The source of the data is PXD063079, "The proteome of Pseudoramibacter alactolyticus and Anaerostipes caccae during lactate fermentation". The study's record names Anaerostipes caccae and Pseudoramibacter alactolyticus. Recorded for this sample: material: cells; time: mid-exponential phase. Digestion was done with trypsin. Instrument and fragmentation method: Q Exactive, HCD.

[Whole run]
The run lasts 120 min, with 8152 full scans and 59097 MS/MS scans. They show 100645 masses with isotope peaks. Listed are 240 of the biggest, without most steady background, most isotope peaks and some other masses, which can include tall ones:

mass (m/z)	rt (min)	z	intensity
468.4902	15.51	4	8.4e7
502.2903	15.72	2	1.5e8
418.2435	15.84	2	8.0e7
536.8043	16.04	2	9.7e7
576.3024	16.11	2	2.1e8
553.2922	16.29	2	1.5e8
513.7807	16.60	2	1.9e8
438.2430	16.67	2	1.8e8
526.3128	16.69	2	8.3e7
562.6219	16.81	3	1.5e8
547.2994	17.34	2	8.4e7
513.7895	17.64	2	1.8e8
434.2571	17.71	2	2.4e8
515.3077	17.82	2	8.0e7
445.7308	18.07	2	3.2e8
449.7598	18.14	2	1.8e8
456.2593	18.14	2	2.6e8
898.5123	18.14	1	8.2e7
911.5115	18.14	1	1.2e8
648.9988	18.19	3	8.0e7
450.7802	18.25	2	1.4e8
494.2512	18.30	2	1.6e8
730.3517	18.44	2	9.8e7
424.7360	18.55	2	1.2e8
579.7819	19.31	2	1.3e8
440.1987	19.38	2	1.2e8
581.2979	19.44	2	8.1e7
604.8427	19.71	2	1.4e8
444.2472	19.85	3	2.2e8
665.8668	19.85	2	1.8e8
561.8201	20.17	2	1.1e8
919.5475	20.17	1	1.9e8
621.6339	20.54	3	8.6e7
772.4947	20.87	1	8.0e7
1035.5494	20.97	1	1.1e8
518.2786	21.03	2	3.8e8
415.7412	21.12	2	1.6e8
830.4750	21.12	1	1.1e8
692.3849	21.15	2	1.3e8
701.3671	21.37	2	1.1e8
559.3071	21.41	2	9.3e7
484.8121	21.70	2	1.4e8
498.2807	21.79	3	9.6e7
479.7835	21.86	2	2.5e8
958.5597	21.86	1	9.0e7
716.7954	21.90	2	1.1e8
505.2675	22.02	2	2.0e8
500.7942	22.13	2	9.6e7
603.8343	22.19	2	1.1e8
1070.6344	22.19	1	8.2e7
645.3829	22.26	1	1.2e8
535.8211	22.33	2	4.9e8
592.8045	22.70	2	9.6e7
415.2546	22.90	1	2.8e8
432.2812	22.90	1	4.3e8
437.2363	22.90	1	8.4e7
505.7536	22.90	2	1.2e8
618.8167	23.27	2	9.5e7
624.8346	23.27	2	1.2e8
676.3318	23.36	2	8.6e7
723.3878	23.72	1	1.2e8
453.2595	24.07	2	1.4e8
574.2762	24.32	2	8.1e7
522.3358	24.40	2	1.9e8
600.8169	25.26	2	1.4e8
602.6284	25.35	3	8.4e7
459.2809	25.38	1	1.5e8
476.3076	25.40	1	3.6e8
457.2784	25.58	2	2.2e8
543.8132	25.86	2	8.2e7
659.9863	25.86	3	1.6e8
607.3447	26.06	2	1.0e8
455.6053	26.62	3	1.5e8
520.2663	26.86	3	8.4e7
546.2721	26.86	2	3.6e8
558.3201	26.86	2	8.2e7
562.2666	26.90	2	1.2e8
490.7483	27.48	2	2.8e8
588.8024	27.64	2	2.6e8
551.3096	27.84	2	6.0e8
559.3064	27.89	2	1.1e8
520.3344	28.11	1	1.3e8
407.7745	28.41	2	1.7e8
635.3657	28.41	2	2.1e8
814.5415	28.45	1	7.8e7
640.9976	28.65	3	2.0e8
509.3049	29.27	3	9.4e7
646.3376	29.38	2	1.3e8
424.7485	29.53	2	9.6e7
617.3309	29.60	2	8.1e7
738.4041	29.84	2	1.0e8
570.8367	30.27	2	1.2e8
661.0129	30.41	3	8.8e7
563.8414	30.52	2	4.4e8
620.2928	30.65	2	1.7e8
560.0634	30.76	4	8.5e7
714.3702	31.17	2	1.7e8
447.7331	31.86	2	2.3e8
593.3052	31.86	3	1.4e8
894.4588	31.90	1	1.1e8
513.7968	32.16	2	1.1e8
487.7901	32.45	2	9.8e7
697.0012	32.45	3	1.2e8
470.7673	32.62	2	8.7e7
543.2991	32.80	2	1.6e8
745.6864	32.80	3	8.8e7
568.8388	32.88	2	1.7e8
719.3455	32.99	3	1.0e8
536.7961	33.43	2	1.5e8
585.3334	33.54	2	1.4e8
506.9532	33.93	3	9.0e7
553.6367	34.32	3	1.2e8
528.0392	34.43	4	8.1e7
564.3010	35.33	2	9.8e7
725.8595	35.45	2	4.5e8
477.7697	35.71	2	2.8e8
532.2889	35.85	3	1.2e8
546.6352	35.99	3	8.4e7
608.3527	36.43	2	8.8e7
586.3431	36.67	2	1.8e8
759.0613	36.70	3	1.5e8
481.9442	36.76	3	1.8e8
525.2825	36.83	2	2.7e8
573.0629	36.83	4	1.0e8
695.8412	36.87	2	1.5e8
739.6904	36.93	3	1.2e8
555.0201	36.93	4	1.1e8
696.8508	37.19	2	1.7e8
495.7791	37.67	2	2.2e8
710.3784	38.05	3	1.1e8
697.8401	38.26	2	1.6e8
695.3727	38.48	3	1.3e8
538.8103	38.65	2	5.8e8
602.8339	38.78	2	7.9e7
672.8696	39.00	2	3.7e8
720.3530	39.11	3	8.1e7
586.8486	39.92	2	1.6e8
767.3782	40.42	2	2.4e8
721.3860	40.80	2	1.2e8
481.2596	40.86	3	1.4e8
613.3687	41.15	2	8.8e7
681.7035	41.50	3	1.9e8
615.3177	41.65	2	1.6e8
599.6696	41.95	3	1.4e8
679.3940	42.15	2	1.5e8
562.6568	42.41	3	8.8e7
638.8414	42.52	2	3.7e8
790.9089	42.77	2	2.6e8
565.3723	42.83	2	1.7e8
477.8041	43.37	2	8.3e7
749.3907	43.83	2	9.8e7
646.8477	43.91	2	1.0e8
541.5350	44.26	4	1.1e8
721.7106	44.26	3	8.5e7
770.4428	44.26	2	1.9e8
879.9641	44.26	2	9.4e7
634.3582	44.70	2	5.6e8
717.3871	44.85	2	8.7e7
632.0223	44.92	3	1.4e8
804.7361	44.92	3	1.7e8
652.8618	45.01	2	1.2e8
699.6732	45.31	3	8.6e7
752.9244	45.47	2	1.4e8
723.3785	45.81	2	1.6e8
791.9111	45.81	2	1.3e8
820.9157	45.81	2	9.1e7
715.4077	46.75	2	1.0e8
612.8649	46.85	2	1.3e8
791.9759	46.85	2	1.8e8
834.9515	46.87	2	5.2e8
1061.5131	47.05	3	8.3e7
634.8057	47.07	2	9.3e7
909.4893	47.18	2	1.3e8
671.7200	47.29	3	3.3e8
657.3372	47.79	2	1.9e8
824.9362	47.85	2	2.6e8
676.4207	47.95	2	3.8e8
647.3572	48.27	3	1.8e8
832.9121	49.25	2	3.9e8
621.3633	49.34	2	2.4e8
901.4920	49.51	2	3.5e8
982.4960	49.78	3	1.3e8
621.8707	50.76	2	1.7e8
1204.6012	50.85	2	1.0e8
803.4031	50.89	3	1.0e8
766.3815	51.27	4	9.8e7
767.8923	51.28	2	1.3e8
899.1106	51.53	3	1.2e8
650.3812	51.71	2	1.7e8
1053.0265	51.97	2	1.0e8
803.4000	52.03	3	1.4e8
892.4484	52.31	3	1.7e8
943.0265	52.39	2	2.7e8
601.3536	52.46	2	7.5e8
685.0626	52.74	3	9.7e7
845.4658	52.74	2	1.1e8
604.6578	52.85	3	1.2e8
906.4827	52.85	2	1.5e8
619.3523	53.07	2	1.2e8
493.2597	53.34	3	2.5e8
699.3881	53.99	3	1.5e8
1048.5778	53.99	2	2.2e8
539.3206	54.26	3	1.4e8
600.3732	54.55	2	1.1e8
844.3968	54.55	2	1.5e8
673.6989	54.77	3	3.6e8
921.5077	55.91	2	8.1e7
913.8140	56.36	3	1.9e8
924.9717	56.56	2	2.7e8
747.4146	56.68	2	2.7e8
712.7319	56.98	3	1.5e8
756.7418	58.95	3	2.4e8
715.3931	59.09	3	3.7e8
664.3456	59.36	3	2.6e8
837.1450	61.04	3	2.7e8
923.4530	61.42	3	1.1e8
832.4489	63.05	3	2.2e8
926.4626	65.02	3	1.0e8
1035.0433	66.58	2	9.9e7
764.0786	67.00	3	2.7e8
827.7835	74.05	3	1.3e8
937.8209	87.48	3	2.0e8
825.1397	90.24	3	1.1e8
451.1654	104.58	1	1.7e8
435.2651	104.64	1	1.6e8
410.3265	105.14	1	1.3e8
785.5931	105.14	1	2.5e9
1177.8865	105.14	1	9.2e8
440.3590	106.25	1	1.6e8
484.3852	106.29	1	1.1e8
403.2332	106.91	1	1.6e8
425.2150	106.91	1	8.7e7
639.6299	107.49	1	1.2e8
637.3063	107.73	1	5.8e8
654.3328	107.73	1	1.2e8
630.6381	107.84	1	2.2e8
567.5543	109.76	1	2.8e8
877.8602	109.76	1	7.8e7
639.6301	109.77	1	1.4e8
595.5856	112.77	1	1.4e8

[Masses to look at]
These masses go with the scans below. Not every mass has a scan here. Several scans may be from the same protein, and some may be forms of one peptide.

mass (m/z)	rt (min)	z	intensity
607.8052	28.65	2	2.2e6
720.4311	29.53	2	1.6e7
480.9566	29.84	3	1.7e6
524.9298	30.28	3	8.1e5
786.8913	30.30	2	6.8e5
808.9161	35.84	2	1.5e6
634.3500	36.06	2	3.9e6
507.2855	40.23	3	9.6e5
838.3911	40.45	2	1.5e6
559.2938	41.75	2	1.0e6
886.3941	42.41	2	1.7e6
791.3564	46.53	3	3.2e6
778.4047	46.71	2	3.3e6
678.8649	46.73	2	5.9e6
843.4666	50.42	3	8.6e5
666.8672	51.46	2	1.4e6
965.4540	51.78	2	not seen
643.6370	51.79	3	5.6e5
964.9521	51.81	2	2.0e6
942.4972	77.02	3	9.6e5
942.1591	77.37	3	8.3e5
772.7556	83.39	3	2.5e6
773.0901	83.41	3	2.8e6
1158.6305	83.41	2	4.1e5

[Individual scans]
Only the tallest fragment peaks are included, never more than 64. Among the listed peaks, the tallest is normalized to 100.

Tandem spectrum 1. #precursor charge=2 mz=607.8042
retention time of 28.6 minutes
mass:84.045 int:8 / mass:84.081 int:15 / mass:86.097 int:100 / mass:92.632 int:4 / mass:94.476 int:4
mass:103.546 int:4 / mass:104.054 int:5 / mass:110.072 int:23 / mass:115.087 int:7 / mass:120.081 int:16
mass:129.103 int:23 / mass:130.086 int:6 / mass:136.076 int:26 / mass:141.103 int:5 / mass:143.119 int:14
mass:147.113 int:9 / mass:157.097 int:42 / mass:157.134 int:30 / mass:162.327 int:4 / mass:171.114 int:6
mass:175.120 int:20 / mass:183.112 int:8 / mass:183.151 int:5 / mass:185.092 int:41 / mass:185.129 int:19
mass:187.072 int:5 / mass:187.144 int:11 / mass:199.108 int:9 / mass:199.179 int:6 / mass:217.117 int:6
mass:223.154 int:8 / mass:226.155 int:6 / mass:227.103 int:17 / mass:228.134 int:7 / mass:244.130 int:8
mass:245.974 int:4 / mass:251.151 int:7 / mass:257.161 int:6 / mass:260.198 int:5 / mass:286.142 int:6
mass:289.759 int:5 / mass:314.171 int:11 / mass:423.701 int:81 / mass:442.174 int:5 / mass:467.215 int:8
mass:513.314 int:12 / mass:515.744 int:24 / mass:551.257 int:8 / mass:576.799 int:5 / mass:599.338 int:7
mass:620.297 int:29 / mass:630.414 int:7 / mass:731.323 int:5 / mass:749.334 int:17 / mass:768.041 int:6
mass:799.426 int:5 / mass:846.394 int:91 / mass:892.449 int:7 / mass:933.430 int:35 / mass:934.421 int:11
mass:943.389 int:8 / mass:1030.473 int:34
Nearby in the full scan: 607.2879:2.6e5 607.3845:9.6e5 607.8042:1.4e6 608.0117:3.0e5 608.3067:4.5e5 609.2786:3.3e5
Annotation:
  84.045 immonium E-H2O
  86.097 immonium L/I
  104.054 immonium M
  157.097 int PS-CO
  157.134 a2+
  175.120 y1+
  185.092 int PS
  185.129 b2+
  199.108 int PE-CO
  227.103 int PE
  423.701 y6++
  467.215 y7++
  515.744 y8++
  551.257 y9++
  620.297 y4+
  731.323 y5-H2O+
  749.334 y5+
  846.394 y6+
  933.430 y7+
  1030.473 y8+
Peptide call: LAPSPEWMQR (high, 99%)
Source protein: Phenylalanine--tRNA ligase beta subunit (pheT, B0MJ29, Anaerostipes caccae)

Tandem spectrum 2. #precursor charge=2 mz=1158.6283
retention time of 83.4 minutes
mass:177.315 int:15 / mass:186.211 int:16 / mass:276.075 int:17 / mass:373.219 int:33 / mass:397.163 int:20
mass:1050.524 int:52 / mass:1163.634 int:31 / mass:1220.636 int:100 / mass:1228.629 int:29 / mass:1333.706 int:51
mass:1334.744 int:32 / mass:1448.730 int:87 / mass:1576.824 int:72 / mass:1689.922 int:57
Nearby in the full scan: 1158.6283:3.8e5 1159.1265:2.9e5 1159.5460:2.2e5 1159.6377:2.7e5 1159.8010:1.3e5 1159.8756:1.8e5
Annotation:
  373.219 y3+
  1050.524 y10+
  1220.636 y12+
  1333.706 y13+
  1448.730 y14+
  1576.824 y15+
  1689.922 y16+
Peptide call: GVLEDILKDLGLGGASEYIPTR (fairly high, 90%)
Source protein: Phenylalanine--tRNA ligase beta subunit (pheT, B0MJ29, Anaerostipes caccae)

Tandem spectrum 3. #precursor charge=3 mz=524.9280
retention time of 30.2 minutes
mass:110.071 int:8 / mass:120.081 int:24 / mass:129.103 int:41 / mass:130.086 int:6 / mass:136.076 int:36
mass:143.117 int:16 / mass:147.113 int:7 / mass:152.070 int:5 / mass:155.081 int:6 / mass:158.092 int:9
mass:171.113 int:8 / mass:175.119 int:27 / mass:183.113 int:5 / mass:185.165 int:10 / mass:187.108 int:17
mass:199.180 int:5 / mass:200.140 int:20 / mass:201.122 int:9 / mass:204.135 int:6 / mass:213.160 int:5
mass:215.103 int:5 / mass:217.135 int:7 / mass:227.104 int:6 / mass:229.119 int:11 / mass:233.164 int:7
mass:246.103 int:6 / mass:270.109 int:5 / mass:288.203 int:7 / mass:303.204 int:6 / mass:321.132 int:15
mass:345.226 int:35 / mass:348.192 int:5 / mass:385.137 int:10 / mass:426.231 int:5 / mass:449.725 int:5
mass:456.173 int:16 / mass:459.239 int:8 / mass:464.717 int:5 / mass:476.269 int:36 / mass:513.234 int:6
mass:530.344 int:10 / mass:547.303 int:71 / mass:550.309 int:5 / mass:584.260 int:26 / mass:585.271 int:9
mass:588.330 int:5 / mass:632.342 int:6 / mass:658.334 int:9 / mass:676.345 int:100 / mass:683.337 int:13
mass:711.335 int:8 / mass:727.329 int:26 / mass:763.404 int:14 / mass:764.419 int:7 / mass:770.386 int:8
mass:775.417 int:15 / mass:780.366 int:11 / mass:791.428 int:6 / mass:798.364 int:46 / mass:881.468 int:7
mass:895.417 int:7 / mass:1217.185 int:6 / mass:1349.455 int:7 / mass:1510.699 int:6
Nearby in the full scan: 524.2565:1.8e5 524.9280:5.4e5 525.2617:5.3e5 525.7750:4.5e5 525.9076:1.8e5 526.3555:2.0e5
Annotation:
  143.117 int AV-CO
  155.081 int PG
  158.092 y1-NH3+
  171.113 int AV
  175.119 y1+
  187.108 a2+
  201.122 int VE-CO
  215.103 b2+
  229.119 int VE
  270.109 int PGD
  288.203 y2+
  345.226 y3+
  385.137 int PGDD
  456.173 int PGDDA
  459.239 y4-NH3+
  476.269 y4+
  547.303 y5+
  658.334 y6-H2O+
  676.345 y6+
  727.329 b7+
  775.417 y7+
  780.366 b8-H2O+
  798.364 b8+
Peptide call: DVKPGDDAVEAMGLR (high, 99%)
Source protein: Phenylalanine--tRNA ligase beta subunit (pheT, B0MJ29, Anaerostipes caccae)

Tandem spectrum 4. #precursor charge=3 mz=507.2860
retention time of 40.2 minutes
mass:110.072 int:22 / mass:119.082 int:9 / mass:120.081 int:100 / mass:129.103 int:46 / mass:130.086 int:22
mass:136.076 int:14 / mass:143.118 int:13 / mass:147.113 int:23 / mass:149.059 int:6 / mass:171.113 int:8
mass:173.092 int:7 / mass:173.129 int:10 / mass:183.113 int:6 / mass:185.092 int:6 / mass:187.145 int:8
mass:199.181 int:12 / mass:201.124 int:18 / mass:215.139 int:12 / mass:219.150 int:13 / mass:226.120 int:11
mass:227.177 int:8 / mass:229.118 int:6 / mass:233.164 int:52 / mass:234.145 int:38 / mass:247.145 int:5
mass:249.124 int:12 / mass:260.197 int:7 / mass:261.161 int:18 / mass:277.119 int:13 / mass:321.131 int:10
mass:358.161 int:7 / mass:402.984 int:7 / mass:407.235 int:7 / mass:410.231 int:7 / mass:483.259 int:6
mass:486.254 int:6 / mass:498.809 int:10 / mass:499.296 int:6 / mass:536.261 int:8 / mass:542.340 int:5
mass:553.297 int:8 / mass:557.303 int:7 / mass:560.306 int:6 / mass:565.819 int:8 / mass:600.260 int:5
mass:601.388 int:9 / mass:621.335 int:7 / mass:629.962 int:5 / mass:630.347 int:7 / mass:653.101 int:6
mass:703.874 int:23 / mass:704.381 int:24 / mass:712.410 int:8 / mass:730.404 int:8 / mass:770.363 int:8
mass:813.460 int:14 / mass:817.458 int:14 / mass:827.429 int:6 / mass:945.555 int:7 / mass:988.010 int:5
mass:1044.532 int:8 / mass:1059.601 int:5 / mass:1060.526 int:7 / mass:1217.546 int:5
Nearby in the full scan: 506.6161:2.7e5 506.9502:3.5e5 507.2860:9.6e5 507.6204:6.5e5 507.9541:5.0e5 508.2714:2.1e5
Annotation:
  120.081 immonium F
  129.103 y1-H2O+
  130.086 y1-NH3+
  147.113 y1+
  173.129 int IS-CO
  183.113 int IS-H2O
  199.181 int LI-CO
  201.124 int IS
  227.177 int LI
  229.118 int ID
  233.164 a2+
  234.145 y2+
  249.124 int FE-CO
  261.161 b2+
  277.119 int FE
  358.161 int IDE
  486.254 int KIDE
  557.303 y10-NH3++
  565.819 y10++
  621.335 y11-H2O++
  630.347 y11++
  703.874 y12++
  704.381 y6+
  817.458 y7+
  945.555 y8+
  1059.601 y9+
  1060.526 b9+
Peptide call: IFEANKIDELISK (high, 99%)
Source protein: Stage 0 sporulation protein A homolog (ANACAC_02432, B0MF97, Anaerostipes caccae)

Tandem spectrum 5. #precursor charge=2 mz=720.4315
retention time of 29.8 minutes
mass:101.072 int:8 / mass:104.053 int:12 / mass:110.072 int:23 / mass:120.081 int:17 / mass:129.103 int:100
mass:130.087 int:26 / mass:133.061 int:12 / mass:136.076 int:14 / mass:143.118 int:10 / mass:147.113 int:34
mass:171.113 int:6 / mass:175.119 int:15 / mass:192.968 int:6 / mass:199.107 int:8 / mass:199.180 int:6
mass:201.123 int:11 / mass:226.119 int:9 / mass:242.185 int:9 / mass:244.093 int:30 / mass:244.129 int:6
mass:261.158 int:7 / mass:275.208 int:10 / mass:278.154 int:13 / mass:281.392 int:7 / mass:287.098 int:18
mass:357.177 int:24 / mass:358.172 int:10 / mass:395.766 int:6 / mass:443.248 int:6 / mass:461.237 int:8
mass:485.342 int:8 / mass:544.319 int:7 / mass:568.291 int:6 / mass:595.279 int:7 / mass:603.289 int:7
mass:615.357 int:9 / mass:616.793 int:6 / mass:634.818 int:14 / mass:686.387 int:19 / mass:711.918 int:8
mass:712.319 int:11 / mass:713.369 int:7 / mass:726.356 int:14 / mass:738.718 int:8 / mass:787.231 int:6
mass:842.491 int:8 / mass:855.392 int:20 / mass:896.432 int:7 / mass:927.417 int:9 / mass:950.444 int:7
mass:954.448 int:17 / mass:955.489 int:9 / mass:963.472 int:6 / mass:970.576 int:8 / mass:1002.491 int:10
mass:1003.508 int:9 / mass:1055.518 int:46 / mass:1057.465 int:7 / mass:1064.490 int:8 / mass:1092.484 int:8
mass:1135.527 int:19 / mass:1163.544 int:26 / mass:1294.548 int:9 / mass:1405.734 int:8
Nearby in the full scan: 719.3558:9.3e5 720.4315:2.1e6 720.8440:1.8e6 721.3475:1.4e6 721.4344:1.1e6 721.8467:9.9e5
Annotation:
  101.072 immonium Q
  129.103 y1-H2O+
  130.087 y1-NH3+
  147.113 y1+
  244.093 b2+
  275.208 y2+
  357.177 b3+
  485.342 y4+
  711.918 precursor-NH3++
  713.369 b6+
  842.491 y7+
  970.576 y8+
Peptide call: DQLLKDIEPLKK (high, 99%)
Source protein: Glucose-1-phosphate thymidylyltransferase (rfbA, B0MHD0, Anaerostipes caccae)

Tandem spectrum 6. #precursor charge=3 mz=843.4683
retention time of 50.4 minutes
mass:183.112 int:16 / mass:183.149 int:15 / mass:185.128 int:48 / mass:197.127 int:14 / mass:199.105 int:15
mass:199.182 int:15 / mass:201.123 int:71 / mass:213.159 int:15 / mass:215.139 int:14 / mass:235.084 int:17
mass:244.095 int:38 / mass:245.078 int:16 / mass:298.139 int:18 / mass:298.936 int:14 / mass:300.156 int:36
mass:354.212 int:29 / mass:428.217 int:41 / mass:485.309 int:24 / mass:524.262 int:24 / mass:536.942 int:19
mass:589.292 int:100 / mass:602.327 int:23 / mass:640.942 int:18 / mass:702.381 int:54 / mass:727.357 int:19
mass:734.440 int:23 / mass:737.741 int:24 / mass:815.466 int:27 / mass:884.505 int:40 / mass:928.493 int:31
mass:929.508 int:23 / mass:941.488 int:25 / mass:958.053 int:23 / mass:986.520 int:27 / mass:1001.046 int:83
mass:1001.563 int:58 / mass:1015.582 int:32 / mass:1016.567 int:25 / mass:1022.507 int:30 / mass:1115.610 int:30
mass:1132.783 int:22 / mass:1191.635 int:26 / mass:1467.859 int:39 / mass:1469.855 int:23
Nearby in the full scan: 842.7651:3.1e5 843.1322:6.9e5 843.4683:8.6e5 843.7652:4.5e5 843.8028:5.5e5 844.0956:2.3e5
Annotation:
  185.128 b2+
  300.156 b3+
  354.212 int PQK
  428.217 b4+
  589.292 y7+
  702.381 y8+
  734.440 y15++
  815.466 y9+
  1001.046 y20++
  1015.582 y11+
  1467.859 y15+
Peptide call: ALDQVSFGIEPQKVTVILGPSGSGK via the M+1 peak (fairly high, 90%)
Source protein: ABC transporter, ATP-binding protein (HMP0721_1941, E6MIV6, Pseudoramibacter alactolyticus)

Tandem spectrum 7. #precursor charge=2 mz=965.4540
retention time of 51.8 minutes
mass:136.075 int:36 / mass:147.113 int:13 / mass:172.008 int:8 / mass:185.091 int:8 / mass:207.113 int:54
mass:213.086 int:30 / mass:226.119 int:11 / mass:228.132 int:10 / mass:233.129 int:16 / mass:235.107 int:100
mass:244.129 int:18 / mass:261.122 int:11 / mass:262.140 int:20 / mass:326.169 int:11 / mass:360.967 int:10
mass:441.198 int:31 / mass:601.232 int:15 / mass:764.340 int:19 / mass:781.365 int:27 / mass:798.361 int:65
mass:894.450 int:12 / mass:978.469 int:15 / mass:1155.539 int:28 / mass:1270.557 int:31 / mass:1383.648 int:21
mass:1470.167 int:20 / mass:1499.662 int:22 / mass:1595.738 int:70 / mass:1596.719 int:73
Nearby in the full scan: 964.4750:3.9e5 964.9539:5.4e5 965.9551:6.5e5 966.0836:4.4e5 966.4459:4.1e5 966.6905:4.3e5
Annotation:
  136.075 immonium Y
  147.113 y1+
  185.091 int PD-CO
  207.113 a2+
  213.086 int PD
  235.107 b2+
  244.129 y2-H2O+
  262.140 y2+
  326.169 int PDL
  441.198 int PDLD
  764.340 y6-NH3+
  781.365 y6+
  798.361 y13++
  894.450 y7+
  978.469 y8-NH3+
  1155.539 y9+
  1270.557 y10+
  1383.648 y11+
  1595.738 y13+
Peptide call: AYVPDLDC(+57.02)TIQEYVDK via the M+1 peak (high, 99%)
Source protein: Phenylalanine--tRNA ligase beta subunit (pheT, B0MJ29, Anaerostipes caccae)

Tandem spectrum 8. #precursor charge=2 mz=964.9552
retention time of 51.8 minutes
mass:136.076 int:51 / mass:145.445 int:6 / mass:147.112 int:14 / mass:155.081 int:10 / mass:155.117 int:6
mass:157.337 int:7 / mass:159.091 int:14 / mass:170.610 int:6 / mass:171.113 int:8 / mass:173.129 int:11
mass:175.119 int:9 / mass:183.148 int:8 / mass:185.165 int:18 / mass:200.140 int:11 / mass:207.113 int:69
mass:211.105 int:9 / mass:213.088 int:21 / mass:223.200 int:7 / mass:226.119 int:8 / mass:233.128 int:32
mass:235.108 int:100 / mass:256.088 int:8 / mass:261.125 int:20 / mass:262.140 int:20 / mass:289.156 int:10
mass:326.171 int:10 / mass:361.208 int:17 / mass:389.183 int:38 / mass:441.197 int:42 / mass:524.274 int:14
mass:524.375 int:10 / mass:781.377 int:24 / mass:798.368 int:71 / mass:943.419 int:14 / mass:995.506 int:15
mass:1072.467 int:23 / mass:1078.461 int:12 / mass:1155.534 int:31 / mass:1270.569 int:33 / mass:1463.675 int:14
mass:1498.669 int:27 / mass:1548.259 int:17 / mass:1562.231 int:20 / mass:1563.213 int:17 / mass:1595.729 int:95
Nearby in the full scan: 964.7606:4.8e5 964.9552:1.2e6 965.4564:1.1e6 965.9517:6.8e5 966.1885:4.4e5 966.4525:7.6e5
Annotation:
  136.076 immonium Y
  147.112 y1+
  207.113 a2+
  213.088 int PD
  235.108 b2+
  262.140 y2+
  326.171 int PDL
  361.208 y3+
  441.197 int PDLD
  524.274 y4+
  781.377 y6+
  798.368 y13++
  995.506 y8+
  1155.534 y9+
  1270.569 y10+
  1498.669 y12+
  1595.729 y13+
Peptide call: AYVPDLDC(+57.02)TIQEYVDK (high, 99%)
Source protein: Phenylalanine--tRNA ligase beta subunit (pheT, B0MJ29, Anaerostipes caccae)

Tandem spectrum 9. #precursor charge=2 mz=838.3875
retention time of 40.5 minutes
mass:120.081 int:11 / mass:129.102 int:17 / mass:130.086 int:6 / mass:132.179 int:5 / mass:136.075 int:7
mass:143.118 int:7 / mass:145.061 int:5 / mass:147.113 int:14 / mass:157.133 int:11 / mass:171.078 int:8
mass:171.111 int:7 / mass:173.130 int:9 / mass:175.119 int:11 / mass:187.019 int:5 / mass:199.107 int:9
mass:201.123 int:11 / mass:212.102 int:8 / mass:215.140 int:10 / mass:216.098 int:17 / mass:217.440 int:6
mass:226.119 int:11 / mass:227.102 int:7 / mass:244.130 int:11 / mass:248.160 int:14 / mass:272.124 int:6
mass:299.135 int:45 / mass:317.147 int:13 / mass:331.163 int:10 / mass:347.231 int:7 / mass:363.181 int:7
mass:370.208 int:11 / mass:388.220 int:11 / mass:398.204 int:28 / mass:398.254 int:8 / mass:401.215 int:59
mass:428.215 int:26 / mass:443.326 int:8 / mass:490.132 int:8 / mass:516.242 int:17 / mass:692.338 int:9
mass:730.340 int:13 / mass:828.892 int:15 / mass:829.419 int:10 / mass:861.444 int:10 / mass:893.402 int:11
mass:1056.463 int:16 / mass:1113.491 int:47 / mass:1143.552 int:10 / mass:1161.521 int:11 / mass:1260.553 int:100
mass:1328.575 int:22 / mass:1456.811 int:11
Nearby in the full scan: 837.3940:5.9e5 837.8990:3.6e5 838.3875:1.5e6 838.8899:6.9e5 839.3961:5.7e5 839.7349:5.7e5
Annotation:
  120.081 immonium F
  136.075 immonium Y
  145.061 b2+
  173.130 int TV-CO
  175.119 y1+
  199.107 int PE-CO
  201.123 int TV
  216.098 b3+
  227.102 int PE
  299.135 b4-H2O+
  317.147 b4+
  398.204 b5-H2O+
  401.215 y3+
  516.242 y4+
  730.340 y6+
  893.402 y7+
  1056.463 y8+
  1113.491 y9+
  1260.553 y10+
Peptide call: SGATVFGYYVDDPER (high, 99%)
Source protein: Glucose-1-phosphate thymidylyltransferase (rfbA, B0MHD0, Anaerostipes caccae)

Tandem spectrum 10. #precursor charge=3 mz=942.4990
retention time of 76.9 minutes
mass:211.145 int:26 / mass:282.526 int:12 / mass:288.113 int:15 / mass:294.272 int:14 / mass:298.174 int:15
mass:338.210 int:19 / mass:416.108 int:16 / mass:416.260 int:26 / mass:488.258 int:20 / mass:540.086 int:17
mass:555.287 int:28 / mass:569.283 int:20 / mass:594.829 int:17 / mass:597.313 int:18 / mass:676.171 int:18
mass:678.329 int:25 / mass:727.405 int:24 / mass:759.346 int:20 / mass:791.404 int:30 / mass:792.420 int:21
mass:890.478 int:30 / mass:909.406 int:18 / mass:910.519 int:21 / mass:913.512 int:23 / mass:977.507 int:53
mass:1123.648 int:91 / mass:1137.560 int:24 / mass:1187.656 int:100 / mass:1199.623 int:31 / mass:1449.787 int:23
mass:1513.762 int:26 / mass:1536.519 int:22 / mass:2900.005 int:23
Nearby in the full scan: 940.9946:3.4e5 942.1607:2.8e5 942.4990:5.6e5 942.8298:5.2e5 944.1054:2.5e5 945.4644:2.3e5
Annotation:
  298.174 int PLS
  338.210 b3-NH3+
  416.260 y4+
  678.329 y6+
  727.405 y7-CH4SO+
  791.404 y7+
  890.478 y8+
  913.512 y9-CH4SO+
  977.507 y9+
  1123.648 y11-CH4SO+
  1187.656 y11+
  1513.762 y13+
Peptide call: QLLPIYDKPMIYYPLSVLM(+15.99)DAGIR (fairly high, 90%)
Source protein: Glucose-1-phosphate thymidylyltransferase (rfbA, B0MHD0, Anaerostipes caccae)

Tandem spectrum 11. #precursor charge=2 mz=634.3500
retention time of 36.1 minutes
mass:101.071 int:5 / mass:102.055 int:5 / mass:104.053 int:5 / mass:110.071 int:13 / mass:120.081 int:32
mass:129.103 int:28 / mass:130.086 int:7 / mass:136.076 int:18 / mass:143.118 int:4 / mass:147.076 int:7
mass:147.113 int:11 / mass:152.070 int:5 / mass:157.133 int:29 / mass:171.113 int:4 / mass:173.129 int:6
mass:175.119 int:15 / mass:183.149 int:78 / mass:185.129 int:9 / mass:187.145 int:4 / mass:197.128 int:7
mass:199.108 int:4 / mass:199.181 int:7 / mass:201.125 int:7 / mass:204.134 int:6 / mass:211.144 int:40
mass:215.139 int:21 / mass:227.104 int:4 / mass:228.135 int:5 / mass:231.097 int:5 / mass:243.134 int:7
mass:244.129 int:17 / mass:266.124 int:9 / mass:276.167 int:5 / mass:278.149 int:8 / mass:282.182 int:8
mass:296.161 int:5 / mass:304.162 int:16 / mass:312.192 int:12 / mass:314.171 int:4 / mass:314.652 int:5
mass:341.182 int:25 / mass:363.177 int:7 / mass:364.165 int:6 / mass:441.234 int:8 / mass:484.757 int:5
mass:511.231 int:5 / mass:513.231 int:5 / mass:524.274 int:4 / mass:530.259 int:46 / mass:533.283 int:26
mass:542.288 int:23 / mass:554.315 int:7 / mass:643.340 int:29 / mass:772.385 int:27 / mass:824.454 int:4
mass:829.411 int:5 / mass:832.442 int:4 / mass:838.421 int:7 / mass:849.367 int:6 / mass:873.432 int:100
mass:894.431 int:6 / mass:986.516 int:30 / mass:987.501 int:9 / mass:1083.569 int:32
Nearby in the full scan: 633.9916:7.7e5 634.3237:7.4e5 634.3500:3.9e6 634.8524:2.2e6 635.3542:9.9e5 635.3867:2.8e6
Annotation:
  102.055 immonium E
  157.133 a2+
  175.119 y1+
  183.149 int LP-CO
  185.129 b2+
  187.145 int LT-CO
  197.128 int LT-H2O
  199.108 int PE-CO
  211.144 int LP
  215.139 int LT
  227.104 int PE
  231.097 int TE
  243.134 int EL
  282.182 b3+
  304.162 y2+
  312.192 int PLT
  441.234 int PLTE
  484.757 y8-H2O++
  513.231 y4-NH3+
  530.259 y4+
  533.283 y9-H2O++
  542.288 y9++
  643.340 y5+
  772.385 y6+
  873.432 y7+
  986.516 y8+
  1083.569 y9+
Peptide call: ALPLTELPEER (high, 99%)
Source protein: Phenylalanine--tRNA ligase beta subunit (pheT, B0MJ29, Anaerostipes caccae)

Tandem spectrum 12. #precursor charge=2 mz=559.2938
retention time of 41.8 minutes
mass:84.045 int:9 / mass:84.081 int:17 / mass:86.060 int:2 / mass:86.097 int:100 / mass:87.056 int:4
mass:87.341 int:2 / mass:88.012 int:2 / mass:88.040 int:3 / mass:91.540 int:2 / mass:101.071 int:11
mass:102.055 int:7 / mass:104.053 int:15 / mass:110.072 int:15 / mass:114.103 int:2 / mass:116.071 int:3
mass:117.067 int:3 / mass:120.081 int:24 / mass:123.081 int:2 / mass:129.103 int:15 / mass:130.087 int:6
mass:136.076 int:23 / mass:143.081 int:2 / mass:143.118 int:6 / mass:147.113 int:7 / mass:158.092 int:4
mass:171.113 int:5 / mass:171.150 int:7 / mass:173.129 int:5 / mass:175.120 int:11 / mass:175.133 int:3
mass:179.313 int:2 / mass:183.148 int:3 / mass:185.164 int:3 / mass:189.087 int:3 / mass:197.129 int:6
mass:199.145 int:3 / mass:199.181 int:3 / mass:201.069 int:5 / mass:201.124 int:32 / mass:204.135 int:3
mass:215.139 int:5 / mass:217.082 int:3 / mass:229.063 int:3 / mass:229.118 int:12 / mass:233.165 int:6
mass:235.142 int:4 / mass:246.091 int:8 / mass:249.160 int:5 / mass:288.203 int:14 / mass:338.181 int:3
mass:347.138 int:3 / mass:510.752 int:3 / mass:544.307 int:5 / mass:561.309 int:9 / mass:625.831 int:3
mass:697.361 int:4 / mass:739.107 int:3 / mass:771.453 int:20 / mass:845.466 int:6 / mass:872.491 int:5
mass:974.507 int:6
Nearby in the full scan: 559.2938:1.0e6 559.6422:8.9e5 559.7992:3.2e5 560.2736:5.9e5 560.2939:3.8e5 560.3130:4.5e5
Annotation:
  86.097 immonium L/I
  87.056 immonium N
  104.053 immonium M
  158.092 y1-NH3+
  175.120 y1+
  229.063 b2-NH3+
  246.091 b2+
  288.203 y2+
  347.138 b3+
  561.309 y4+
  771.453 y6+
  872.491 y7+
Peptide call: MNTPISWIR (fairly high, 95%)
Source protein: Phenylalanine--tRNA ligase beta subunit (pheT, B0MJ29, Anaerostipes caccae)

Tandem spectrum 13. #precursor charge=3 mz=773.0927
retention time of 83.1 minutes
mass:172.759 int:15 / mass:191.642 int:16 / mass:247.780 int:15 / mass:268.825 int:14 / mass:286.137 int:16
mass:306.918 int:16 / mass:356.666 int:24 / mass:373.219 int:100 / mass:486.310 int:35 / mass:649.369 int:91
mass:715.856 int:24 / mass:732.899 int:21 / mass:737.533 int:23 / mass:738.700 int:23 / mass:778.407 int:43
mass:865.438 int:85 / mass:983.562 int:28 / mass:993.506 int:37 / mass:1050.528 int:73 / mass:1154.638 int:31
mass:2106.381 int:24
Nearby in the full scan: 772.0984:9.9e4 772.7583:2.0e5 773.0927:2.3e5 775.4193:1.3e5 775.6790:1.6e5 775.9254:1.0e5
Annotation:
  373.219 y3+
  486.310 y4+
  649.369 y5+
  715.856 y14-H2O++
  778.407 y6+
  865.438 y7+
  993.506 y9+
  1050.528 y10+
Peptide call: GVLEDILKDLGLGGASEYIPTR via the M+1 peak (fairly high, 90%)
Source protein: Phenylalanine--tRNA ligase beta subunit (pheT, B0MJ29, Anaerostipes caccae)

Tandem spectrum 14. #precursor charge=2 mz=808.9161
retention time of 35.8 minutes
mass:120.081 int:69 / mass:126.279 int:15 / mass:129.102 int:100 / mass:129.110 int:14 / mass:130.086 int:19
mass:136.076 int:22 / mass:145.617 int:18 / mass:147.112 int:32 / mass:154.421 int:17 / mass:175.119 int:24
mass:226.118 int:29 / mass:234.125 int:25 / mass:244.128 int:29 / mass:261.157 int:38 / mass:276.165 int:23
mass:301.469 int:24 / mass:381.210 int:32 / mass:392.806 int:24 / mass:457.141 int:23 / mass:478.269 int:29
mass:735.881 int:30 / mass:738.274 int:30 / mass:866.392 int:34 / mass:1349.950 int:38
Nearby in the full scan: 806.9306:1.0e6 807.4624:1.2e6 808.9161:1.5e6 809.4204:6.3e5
Annotation: -
Peptide call: unknown

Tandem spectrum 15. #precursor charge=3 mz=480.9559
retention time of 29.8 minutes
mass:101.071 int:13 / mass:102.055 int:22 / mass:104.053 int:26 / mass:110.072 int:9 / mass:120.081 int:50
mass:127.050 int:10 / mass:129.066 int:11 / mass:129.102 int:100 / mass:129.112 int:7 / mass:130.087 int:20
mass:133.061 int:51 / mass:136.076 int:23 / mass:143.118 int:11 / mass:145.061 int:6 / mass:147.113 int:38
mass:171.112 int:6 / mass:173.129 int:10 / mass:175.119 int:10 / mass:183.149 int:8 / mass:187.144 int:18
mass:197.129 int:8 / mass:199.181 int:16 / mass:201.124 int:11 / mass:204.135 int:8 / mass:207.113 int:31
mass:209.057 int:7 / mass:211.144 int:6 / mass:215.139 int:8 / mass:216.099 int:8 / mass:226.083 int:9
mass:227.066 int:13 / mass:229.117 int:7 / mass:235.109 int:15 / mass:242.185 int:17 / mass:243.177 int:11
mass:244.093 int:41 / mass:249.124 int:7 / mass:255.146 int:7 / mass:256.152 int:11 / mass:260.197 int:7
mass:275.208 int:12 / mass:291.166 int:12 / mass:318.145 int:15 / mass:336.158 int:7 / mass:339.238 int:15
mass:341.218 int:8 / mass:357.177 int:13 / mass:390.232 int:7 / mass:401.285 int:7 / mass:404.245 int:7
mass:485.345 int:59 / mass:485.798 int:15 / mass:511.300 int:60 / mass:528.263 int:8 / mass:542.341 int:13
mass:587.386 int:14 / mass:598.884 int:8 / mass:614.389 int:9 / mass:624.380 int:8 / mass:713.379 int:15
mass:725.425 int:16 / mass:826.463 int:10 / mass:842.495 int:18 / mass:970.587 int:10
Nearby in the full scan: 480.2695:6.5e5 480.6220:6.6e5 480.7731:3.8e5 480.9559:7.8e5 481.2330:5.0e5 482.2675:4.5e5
Annotation:
  101.071 immonium Q
  102.055 immonium E
  129.102 y1-H2O+
  130.087 y1-NH3+
  147.113 y1+
  216.099 a2+
  226.083 b2-H2O+
  227.066 b2-NH3+
  243.177 y4++
  244.093 b2+
  275.208 y2+
  291.166 b5-NH3++
  339.238 int PLK
  357.177 b3+
  485.345 y4+
  485.798 y8++
  542.341 y9++
  598.884 y10++
  614.389 y5+
  713.379 b6+
  826.463 b7+
  842.495 y7+
  970.587 y8+
Peptide call: DQLLKDIEPLKK via the M+1 peak (high, 99%)
Source protein: Glucose-1-phosphate thymidylyltransferase (rfbA, B0MHD0, Anaerostipes caccae)

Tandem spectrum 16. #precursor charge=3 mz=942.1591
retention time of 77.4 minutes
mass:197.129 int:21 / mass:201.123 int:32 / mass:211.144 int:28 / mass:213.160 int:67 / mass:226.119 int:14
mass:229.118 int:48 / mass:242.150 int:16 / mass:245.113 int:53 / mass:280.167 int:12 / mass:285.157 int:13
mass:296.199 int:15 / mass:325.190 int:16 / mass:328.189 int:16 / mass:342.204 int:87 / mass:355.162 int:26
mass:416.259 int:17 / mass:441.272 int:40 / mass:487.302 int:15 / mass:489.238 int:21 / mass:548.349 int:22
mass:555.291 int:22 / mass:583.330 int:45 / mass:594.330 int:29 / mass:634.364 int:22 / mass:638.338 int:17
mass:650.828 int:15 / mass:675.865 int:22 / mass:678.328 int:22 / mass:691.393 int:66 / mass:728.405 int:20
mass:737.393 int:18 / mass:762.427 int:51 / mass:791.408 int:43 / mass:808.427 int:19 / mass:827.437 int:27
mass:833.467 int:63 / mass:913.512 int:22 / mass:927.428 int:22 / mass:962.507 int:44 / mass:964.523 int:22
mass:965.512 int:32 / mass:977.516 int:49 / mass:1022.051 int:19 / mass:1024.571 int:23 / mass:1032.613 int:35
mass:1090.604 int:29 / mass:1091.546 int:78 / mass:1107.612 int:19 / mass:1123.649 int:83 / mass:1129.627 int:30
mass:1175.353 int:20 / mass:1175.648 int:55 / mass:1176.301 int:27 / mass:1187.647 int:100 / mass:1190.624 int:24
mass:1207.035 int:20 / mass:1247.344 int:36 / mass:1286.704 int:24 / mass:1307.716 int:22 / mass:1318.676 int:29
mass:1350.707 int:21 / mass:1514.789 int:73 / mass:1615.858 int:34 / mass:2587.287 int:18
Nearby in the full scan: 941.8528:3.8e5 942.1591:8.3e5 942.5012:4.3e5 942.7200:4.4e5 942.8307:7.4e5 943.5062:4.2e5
Relative to scan 10, this peptide measures about 1.02 Da lighter. Recurring here: that scan's y4+, y6+, y7+, y9+ and y11+.
Annotation:
  197.129 a2+
  416.259 y4+
  548.349 b5+
  594.330 y11++
  675.865 y12++
  678.328 y6+
  791.408 y7+
  808.427 b7-H2O+
  913.512 y9-CH4SO+
  977.516 y9+
  1090.604 y10+
  1123.649 y11-CH4SO+
  1187.647 y11+
  1350.707 y12+
Peptide call: (-17.03)-QLLPIYDKPM(+15.99)IYYPLSVLM(+15.99)DAGIR (fairly high, 90%)
Source protein: Glucose-1-phosphate thymidylyltransferase (rfbA, B0MHD0, Anaerostipes caccae)

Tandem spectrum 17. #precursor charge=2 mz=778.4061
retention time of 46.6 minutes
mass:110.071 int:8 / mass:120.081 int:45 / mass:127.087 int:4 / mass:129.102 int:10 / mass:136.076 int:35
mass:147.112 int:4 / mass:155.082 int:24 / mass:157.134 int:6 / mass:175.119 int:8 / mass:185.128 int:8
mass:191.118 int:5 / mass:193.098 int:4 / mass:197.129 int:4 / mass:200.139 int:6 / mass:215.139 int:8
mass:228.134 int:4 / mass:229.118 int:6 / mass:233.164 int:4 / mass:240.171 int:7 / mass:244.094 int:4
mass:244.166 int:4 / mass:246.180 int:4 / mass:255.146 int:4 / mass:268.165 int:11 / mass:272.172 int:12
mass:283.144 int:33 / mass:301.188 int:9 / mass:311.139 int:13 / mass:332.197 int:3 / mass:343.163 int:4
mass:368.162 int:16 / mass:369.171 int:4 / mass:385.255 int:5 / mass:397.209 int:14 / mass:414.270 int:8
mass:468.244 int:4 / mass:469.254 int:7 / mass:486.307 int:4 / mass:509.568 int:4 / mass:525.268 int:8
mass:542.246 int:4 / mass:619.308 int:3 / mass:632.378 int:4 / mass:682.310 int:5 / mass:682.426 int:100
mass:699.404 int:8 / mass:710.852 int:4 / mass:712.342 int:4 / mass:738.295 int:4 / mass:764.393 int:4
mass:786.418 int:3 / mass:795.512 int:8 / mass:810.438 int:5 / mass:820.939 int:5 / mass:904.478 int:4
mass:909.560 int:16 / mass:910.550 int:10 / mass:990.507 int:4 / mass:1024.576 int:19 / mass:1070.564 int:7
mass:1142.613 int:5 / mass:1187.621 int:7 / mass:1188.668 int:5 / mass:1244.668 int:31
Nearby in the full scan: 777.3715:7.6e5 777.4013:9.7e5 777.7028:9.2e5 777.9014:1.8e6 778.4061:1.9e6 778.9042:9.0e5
Annotation:
  120.081 immonium F
  136.076 immonium Y
  175.119 y1+
  197.129 int PV
  200.139 int NI-CO
  215.139 int TL
  228.134 int NI
  255.146 y2-NH3+
  272.172 y2+
  283.144 a2+
  311.139 b2+
  343.163 int DNI
  368.162 b3+
  385.255 y3+
  486.307 y4+
  682.426 y6+
  795.512 y7+
  909.560 y8+
  1024.576 y9+
  1244.668 y11+
Peptide call: FYGYDNIPVTLPR via the M+1 peak (high, 99%)
Source protein: Phenylalanine--tRNA ligase beta subunit (pheT, B0MJ29, Anaerostipes caccae)

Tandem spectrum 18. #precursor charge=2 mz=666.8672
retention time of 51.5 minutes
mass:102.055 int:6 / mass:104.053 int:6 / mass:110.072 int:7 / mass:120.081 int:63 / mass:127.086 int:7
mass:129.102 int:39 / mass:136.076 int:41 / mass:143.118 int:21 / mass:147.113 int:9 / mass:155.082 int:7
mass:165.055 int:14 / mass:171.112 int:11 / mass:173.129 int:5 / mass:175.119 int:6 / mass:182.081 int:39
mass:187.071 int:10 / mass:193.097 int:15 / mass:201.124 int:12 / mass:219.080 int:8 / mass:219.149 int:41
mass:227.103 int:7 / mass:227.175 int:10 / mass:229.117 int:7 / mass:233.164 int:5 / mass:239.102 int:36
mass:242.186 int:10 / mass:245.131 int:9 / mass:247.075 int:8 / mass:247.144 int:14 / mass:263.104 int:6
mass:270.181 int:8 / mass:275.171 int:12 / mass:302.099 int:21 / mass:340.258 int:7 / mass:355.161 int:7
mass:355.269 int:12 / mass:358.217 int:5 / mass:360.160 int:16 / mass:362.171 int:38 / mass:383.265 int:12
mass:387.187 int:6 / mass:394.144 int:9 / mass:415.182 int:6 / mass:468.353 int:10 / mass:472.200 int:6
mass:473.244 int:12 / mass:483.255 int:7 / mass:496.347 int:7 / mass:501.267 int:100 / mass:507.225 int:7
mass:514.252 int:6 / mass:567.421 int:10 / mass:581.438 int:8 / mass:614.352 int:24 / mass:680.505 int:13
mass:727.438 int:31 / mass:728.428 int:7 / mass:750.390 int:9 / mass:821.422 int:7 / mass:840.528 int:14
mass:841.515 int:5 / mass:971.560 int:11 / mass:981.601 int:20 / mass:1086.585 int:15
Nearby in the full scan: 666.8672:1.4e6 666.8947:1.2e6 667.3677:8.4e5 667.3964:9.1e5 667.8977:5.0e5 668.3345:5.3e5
Annotation:
  102.055 immonium E
  104.053 immonium M
  120.081 immonium F
  129.102 y1-H2O+
  147.113 y1+
  187.071 int EG
  201.124 y2-NH3+
  219.080 int DM-CO
  219.149 a2+
  227.103 int PE
  227.175 int LL
  245.131 int ML
  247.075 int DM
  247.144 b2+
  263.104 int FD
  275.171 y3+
  340.258 int LLI
  355.161 int PEGA
  358.217 int MLL
  360.160 int DML
  362.171 b3+
  387.187 y4-NH3+
  394.144 int FDM
  473.244 int DMLL
  483.255 y5-H2O+
  501.267 y5+
  507.225 int FDML
  614.352 y6+
  727.438 y7+
  971.560 y9+
  1086.585 y10+
Peptide call: VFDMLLIPEGAK (high, 99%)
Source protein: Phenylalanine--tRNA ligase beta subunit (pheT, B0MJ29, Anaerostipes caccae)

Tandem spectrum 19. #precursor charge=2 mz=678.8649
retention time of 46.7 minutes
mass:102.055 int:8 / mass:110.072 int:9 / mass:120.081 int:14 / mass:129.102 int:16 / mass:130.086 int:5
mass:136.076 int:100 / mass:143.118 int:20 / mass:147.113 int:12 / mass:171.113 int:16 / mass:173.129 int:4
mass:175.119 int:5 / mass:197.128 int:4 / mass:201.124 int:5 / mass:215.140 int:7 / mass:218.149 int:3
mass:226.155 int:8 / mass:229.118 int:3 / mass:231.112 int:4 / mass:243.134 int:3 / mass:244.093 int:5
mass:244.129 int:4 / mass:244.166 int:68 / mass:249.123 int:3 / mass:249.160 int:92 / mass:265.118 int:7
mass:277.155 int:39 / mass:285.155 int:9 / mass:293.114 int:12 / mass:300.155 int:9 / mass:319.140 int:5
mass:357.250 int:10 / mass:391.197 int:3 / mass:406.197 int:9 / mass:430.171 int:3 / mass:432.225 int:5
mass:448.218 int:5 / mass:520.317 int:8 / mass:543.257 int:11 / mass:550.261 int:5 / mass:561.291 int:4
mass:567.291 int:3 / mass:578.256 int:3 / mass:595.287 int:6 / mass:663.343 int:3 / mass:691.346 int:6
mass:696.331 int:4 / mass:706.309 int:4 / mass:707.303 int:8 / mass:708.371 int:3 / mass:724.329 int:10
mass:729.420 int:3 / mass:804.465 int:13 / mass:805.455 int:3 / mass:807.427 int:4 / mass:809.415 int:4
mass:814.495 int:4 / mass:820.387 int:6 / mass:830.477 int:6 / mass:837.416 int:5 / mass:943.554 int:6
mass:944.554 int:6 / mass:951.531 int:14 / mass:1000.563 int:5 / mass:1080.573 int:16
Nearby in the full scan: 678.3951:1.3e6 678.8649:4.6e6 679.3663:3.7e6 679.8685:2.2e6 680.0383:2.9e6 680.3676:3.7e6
Annotation:
  102.055 immonium E
  120.081 immonium F
  129.102 y1-H2O+
  130.086 y1-NH3+
  136.076 immonium Y
  147.113 y1+
  226.155 y2-H2O+
  244.166 y2+
  249.160 a2+
  265.118 int YE-CO
  277.155 b2+
  285.155 int GNI
  293.114 int YE
  319.140 int FGN
  357.250 y3+
  391.197 int NIY
  406.197 b3+
  432.225 int FGNI
  448.218 int GNIY
  520.317 y4+
  696.331 a6+
  707.303 b6-NH3+
  724.329 b6+
  804.465 y7+
  809.415 a7+
  820.387 b7-NH3+
  837.416 b7+
  951.531 y8+
  1080.573 y9+
Peptide call: LYEFGNIYIPK (high, 99%)
Source protein: Phenylalanine--tRNA ligase beta subunit (pheT, B0MJ29, Anaerostipes caccae)

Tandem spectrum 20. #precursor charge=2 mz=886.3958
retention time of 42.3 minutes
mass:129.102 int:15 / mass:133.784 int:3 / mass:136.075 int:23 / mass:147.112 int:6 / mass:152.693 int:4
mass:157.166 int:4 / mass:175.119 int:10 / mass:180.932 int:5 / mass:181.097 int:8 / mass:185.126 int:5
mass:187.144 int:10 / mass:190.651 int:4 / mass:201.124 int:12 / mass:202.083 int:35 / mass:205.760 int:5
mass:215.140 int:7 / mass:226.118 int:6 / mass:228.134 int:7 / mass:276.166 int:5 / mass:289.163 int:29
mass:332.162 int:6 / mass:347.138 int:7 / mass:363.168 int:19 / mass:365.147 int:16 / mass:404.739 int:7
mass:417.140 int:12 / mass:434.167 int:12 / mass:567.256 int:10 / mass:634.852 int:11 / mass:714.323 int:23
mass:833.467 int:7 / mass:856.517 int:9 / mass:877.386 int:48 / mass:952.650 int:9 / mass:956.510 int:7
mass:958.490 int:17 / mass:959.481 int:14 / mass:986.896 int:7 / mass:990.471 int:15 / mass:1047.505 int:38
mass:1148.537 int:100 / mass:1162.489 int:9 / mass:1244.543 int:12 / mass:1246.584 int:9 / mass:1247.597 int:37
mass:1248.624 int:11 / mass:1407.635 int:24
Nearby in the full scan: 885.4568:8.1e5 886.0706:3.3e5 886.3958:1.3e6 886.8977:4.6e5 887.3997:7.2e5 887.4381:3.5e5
Annotation:
  136.075 immonium Y
  175.119 y1+
  201.124 int VT
  202.083 b2+
  289.163 y2+
  347.138 b3-H2O+
  365.147 b3+
  567.256 y4+
  714.323 y5+
  877.386 y6+
  990.471 y7+
  1148.537 y9+
  1247.597 y10+
  1407.635 y11+
Peptide call: SNYC(+57.02)VTGLYFYDNR (high, 99%)
Source protein: Glucose-1-phosphate thymidylyltransferase (rfbA, B0MHD0, Anaerostipes caccae)

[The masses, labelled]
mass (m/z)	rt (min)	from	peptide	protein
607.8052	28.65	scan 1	LAPSPEWMQR	pheT
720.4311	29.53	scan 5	DQLLKDIEPLKK	rfbA
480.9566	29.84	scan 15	DQLLKDIEPLKK via the M+1 peak	rfbA
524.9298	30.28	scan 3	DVKPGDDAVEAMGLR	pheT
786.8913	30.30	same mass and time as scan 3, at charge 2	DVKPGDDAVEAMGLR	pheT
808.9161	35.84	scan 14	unknown	-
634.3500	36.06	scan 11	ALPLTELPEER	pheT
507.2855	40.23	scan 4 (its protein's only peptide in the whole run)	IFEANKIDELISK	Stage 0 sporulation protein A homolog (B0MF97) (rests on one peptide)
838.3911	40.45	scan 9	SGATVFGYYVDDPER	rfbA
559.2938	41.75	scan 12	MNTPISWIR	pheT
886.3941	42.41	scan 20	SNYC(+57.02)VTGLYFYDNR	rfbA
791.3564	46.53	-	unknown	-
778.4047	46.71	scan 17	FYGYDNIPVTLPR via the M+1 peak	pheT
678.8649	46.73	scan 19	LYEFGNIYIPK	pheT
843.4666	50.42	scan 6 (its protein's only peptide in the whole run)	ALDQVSFGIEPQKVTVILGPSGSGK via the M+1 peak	ABC transporter, ATP-binding protein (E6MIV6) (rests on one peptide)
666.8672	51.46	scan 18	VFDMLLIPEGAK	pheT
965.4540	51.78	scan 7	AYVPDLDC(+57.02)TIQEYVDK via the M+1 peak	pheT
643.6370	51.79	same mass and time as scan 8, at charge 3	AYVPDLDC(+57.02)TIQEYVDK	pheT
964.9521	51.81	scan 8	AYVPDLDC(+57.02)TIQEYVDK	pheT
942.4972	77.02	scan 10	QLLPIYDKPMIYYPLSVLM(+15.99)DAGIR	rfbA
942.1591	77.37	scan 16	(-17.03)-QLLPIYDKPM(+15.99)IYYPLSVLM(+15.99)DAGIR	rfbA
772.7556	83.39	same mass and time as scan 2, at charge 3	GVLEDILKDLGLGGASEYIPTR	pheT
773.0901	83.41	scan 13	GVLEDILKDLGLGGASEYIPTR via the M+1 peak	pheT
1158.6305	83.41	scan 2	GVLEDILKDLGLGGASEYIPTR	pheT

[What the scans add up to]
- Scans 1, 2, 3, 7, 8, 11, 12, 13, 17, 18 and 19: 9 peptides of Phenylalanine--tRNA ligase beta subunit (pheT, B0MJ29, Anaerostipes caccae). These scans cover residues 1-25, 156-170, 244-253, 483-495, 535-546, 589-610 and 628-649 of its 806 residues.
- Scans 5, 9, 10, 15, 16 and 20: 4 peptides of Glucose-1-phosphate thymidylyltransferase (rfbA, B0MHD0, Anaerostipes caccae). These scans cover residues 24-47, 128-142, 166-179 and 264-275 of its 293 residues.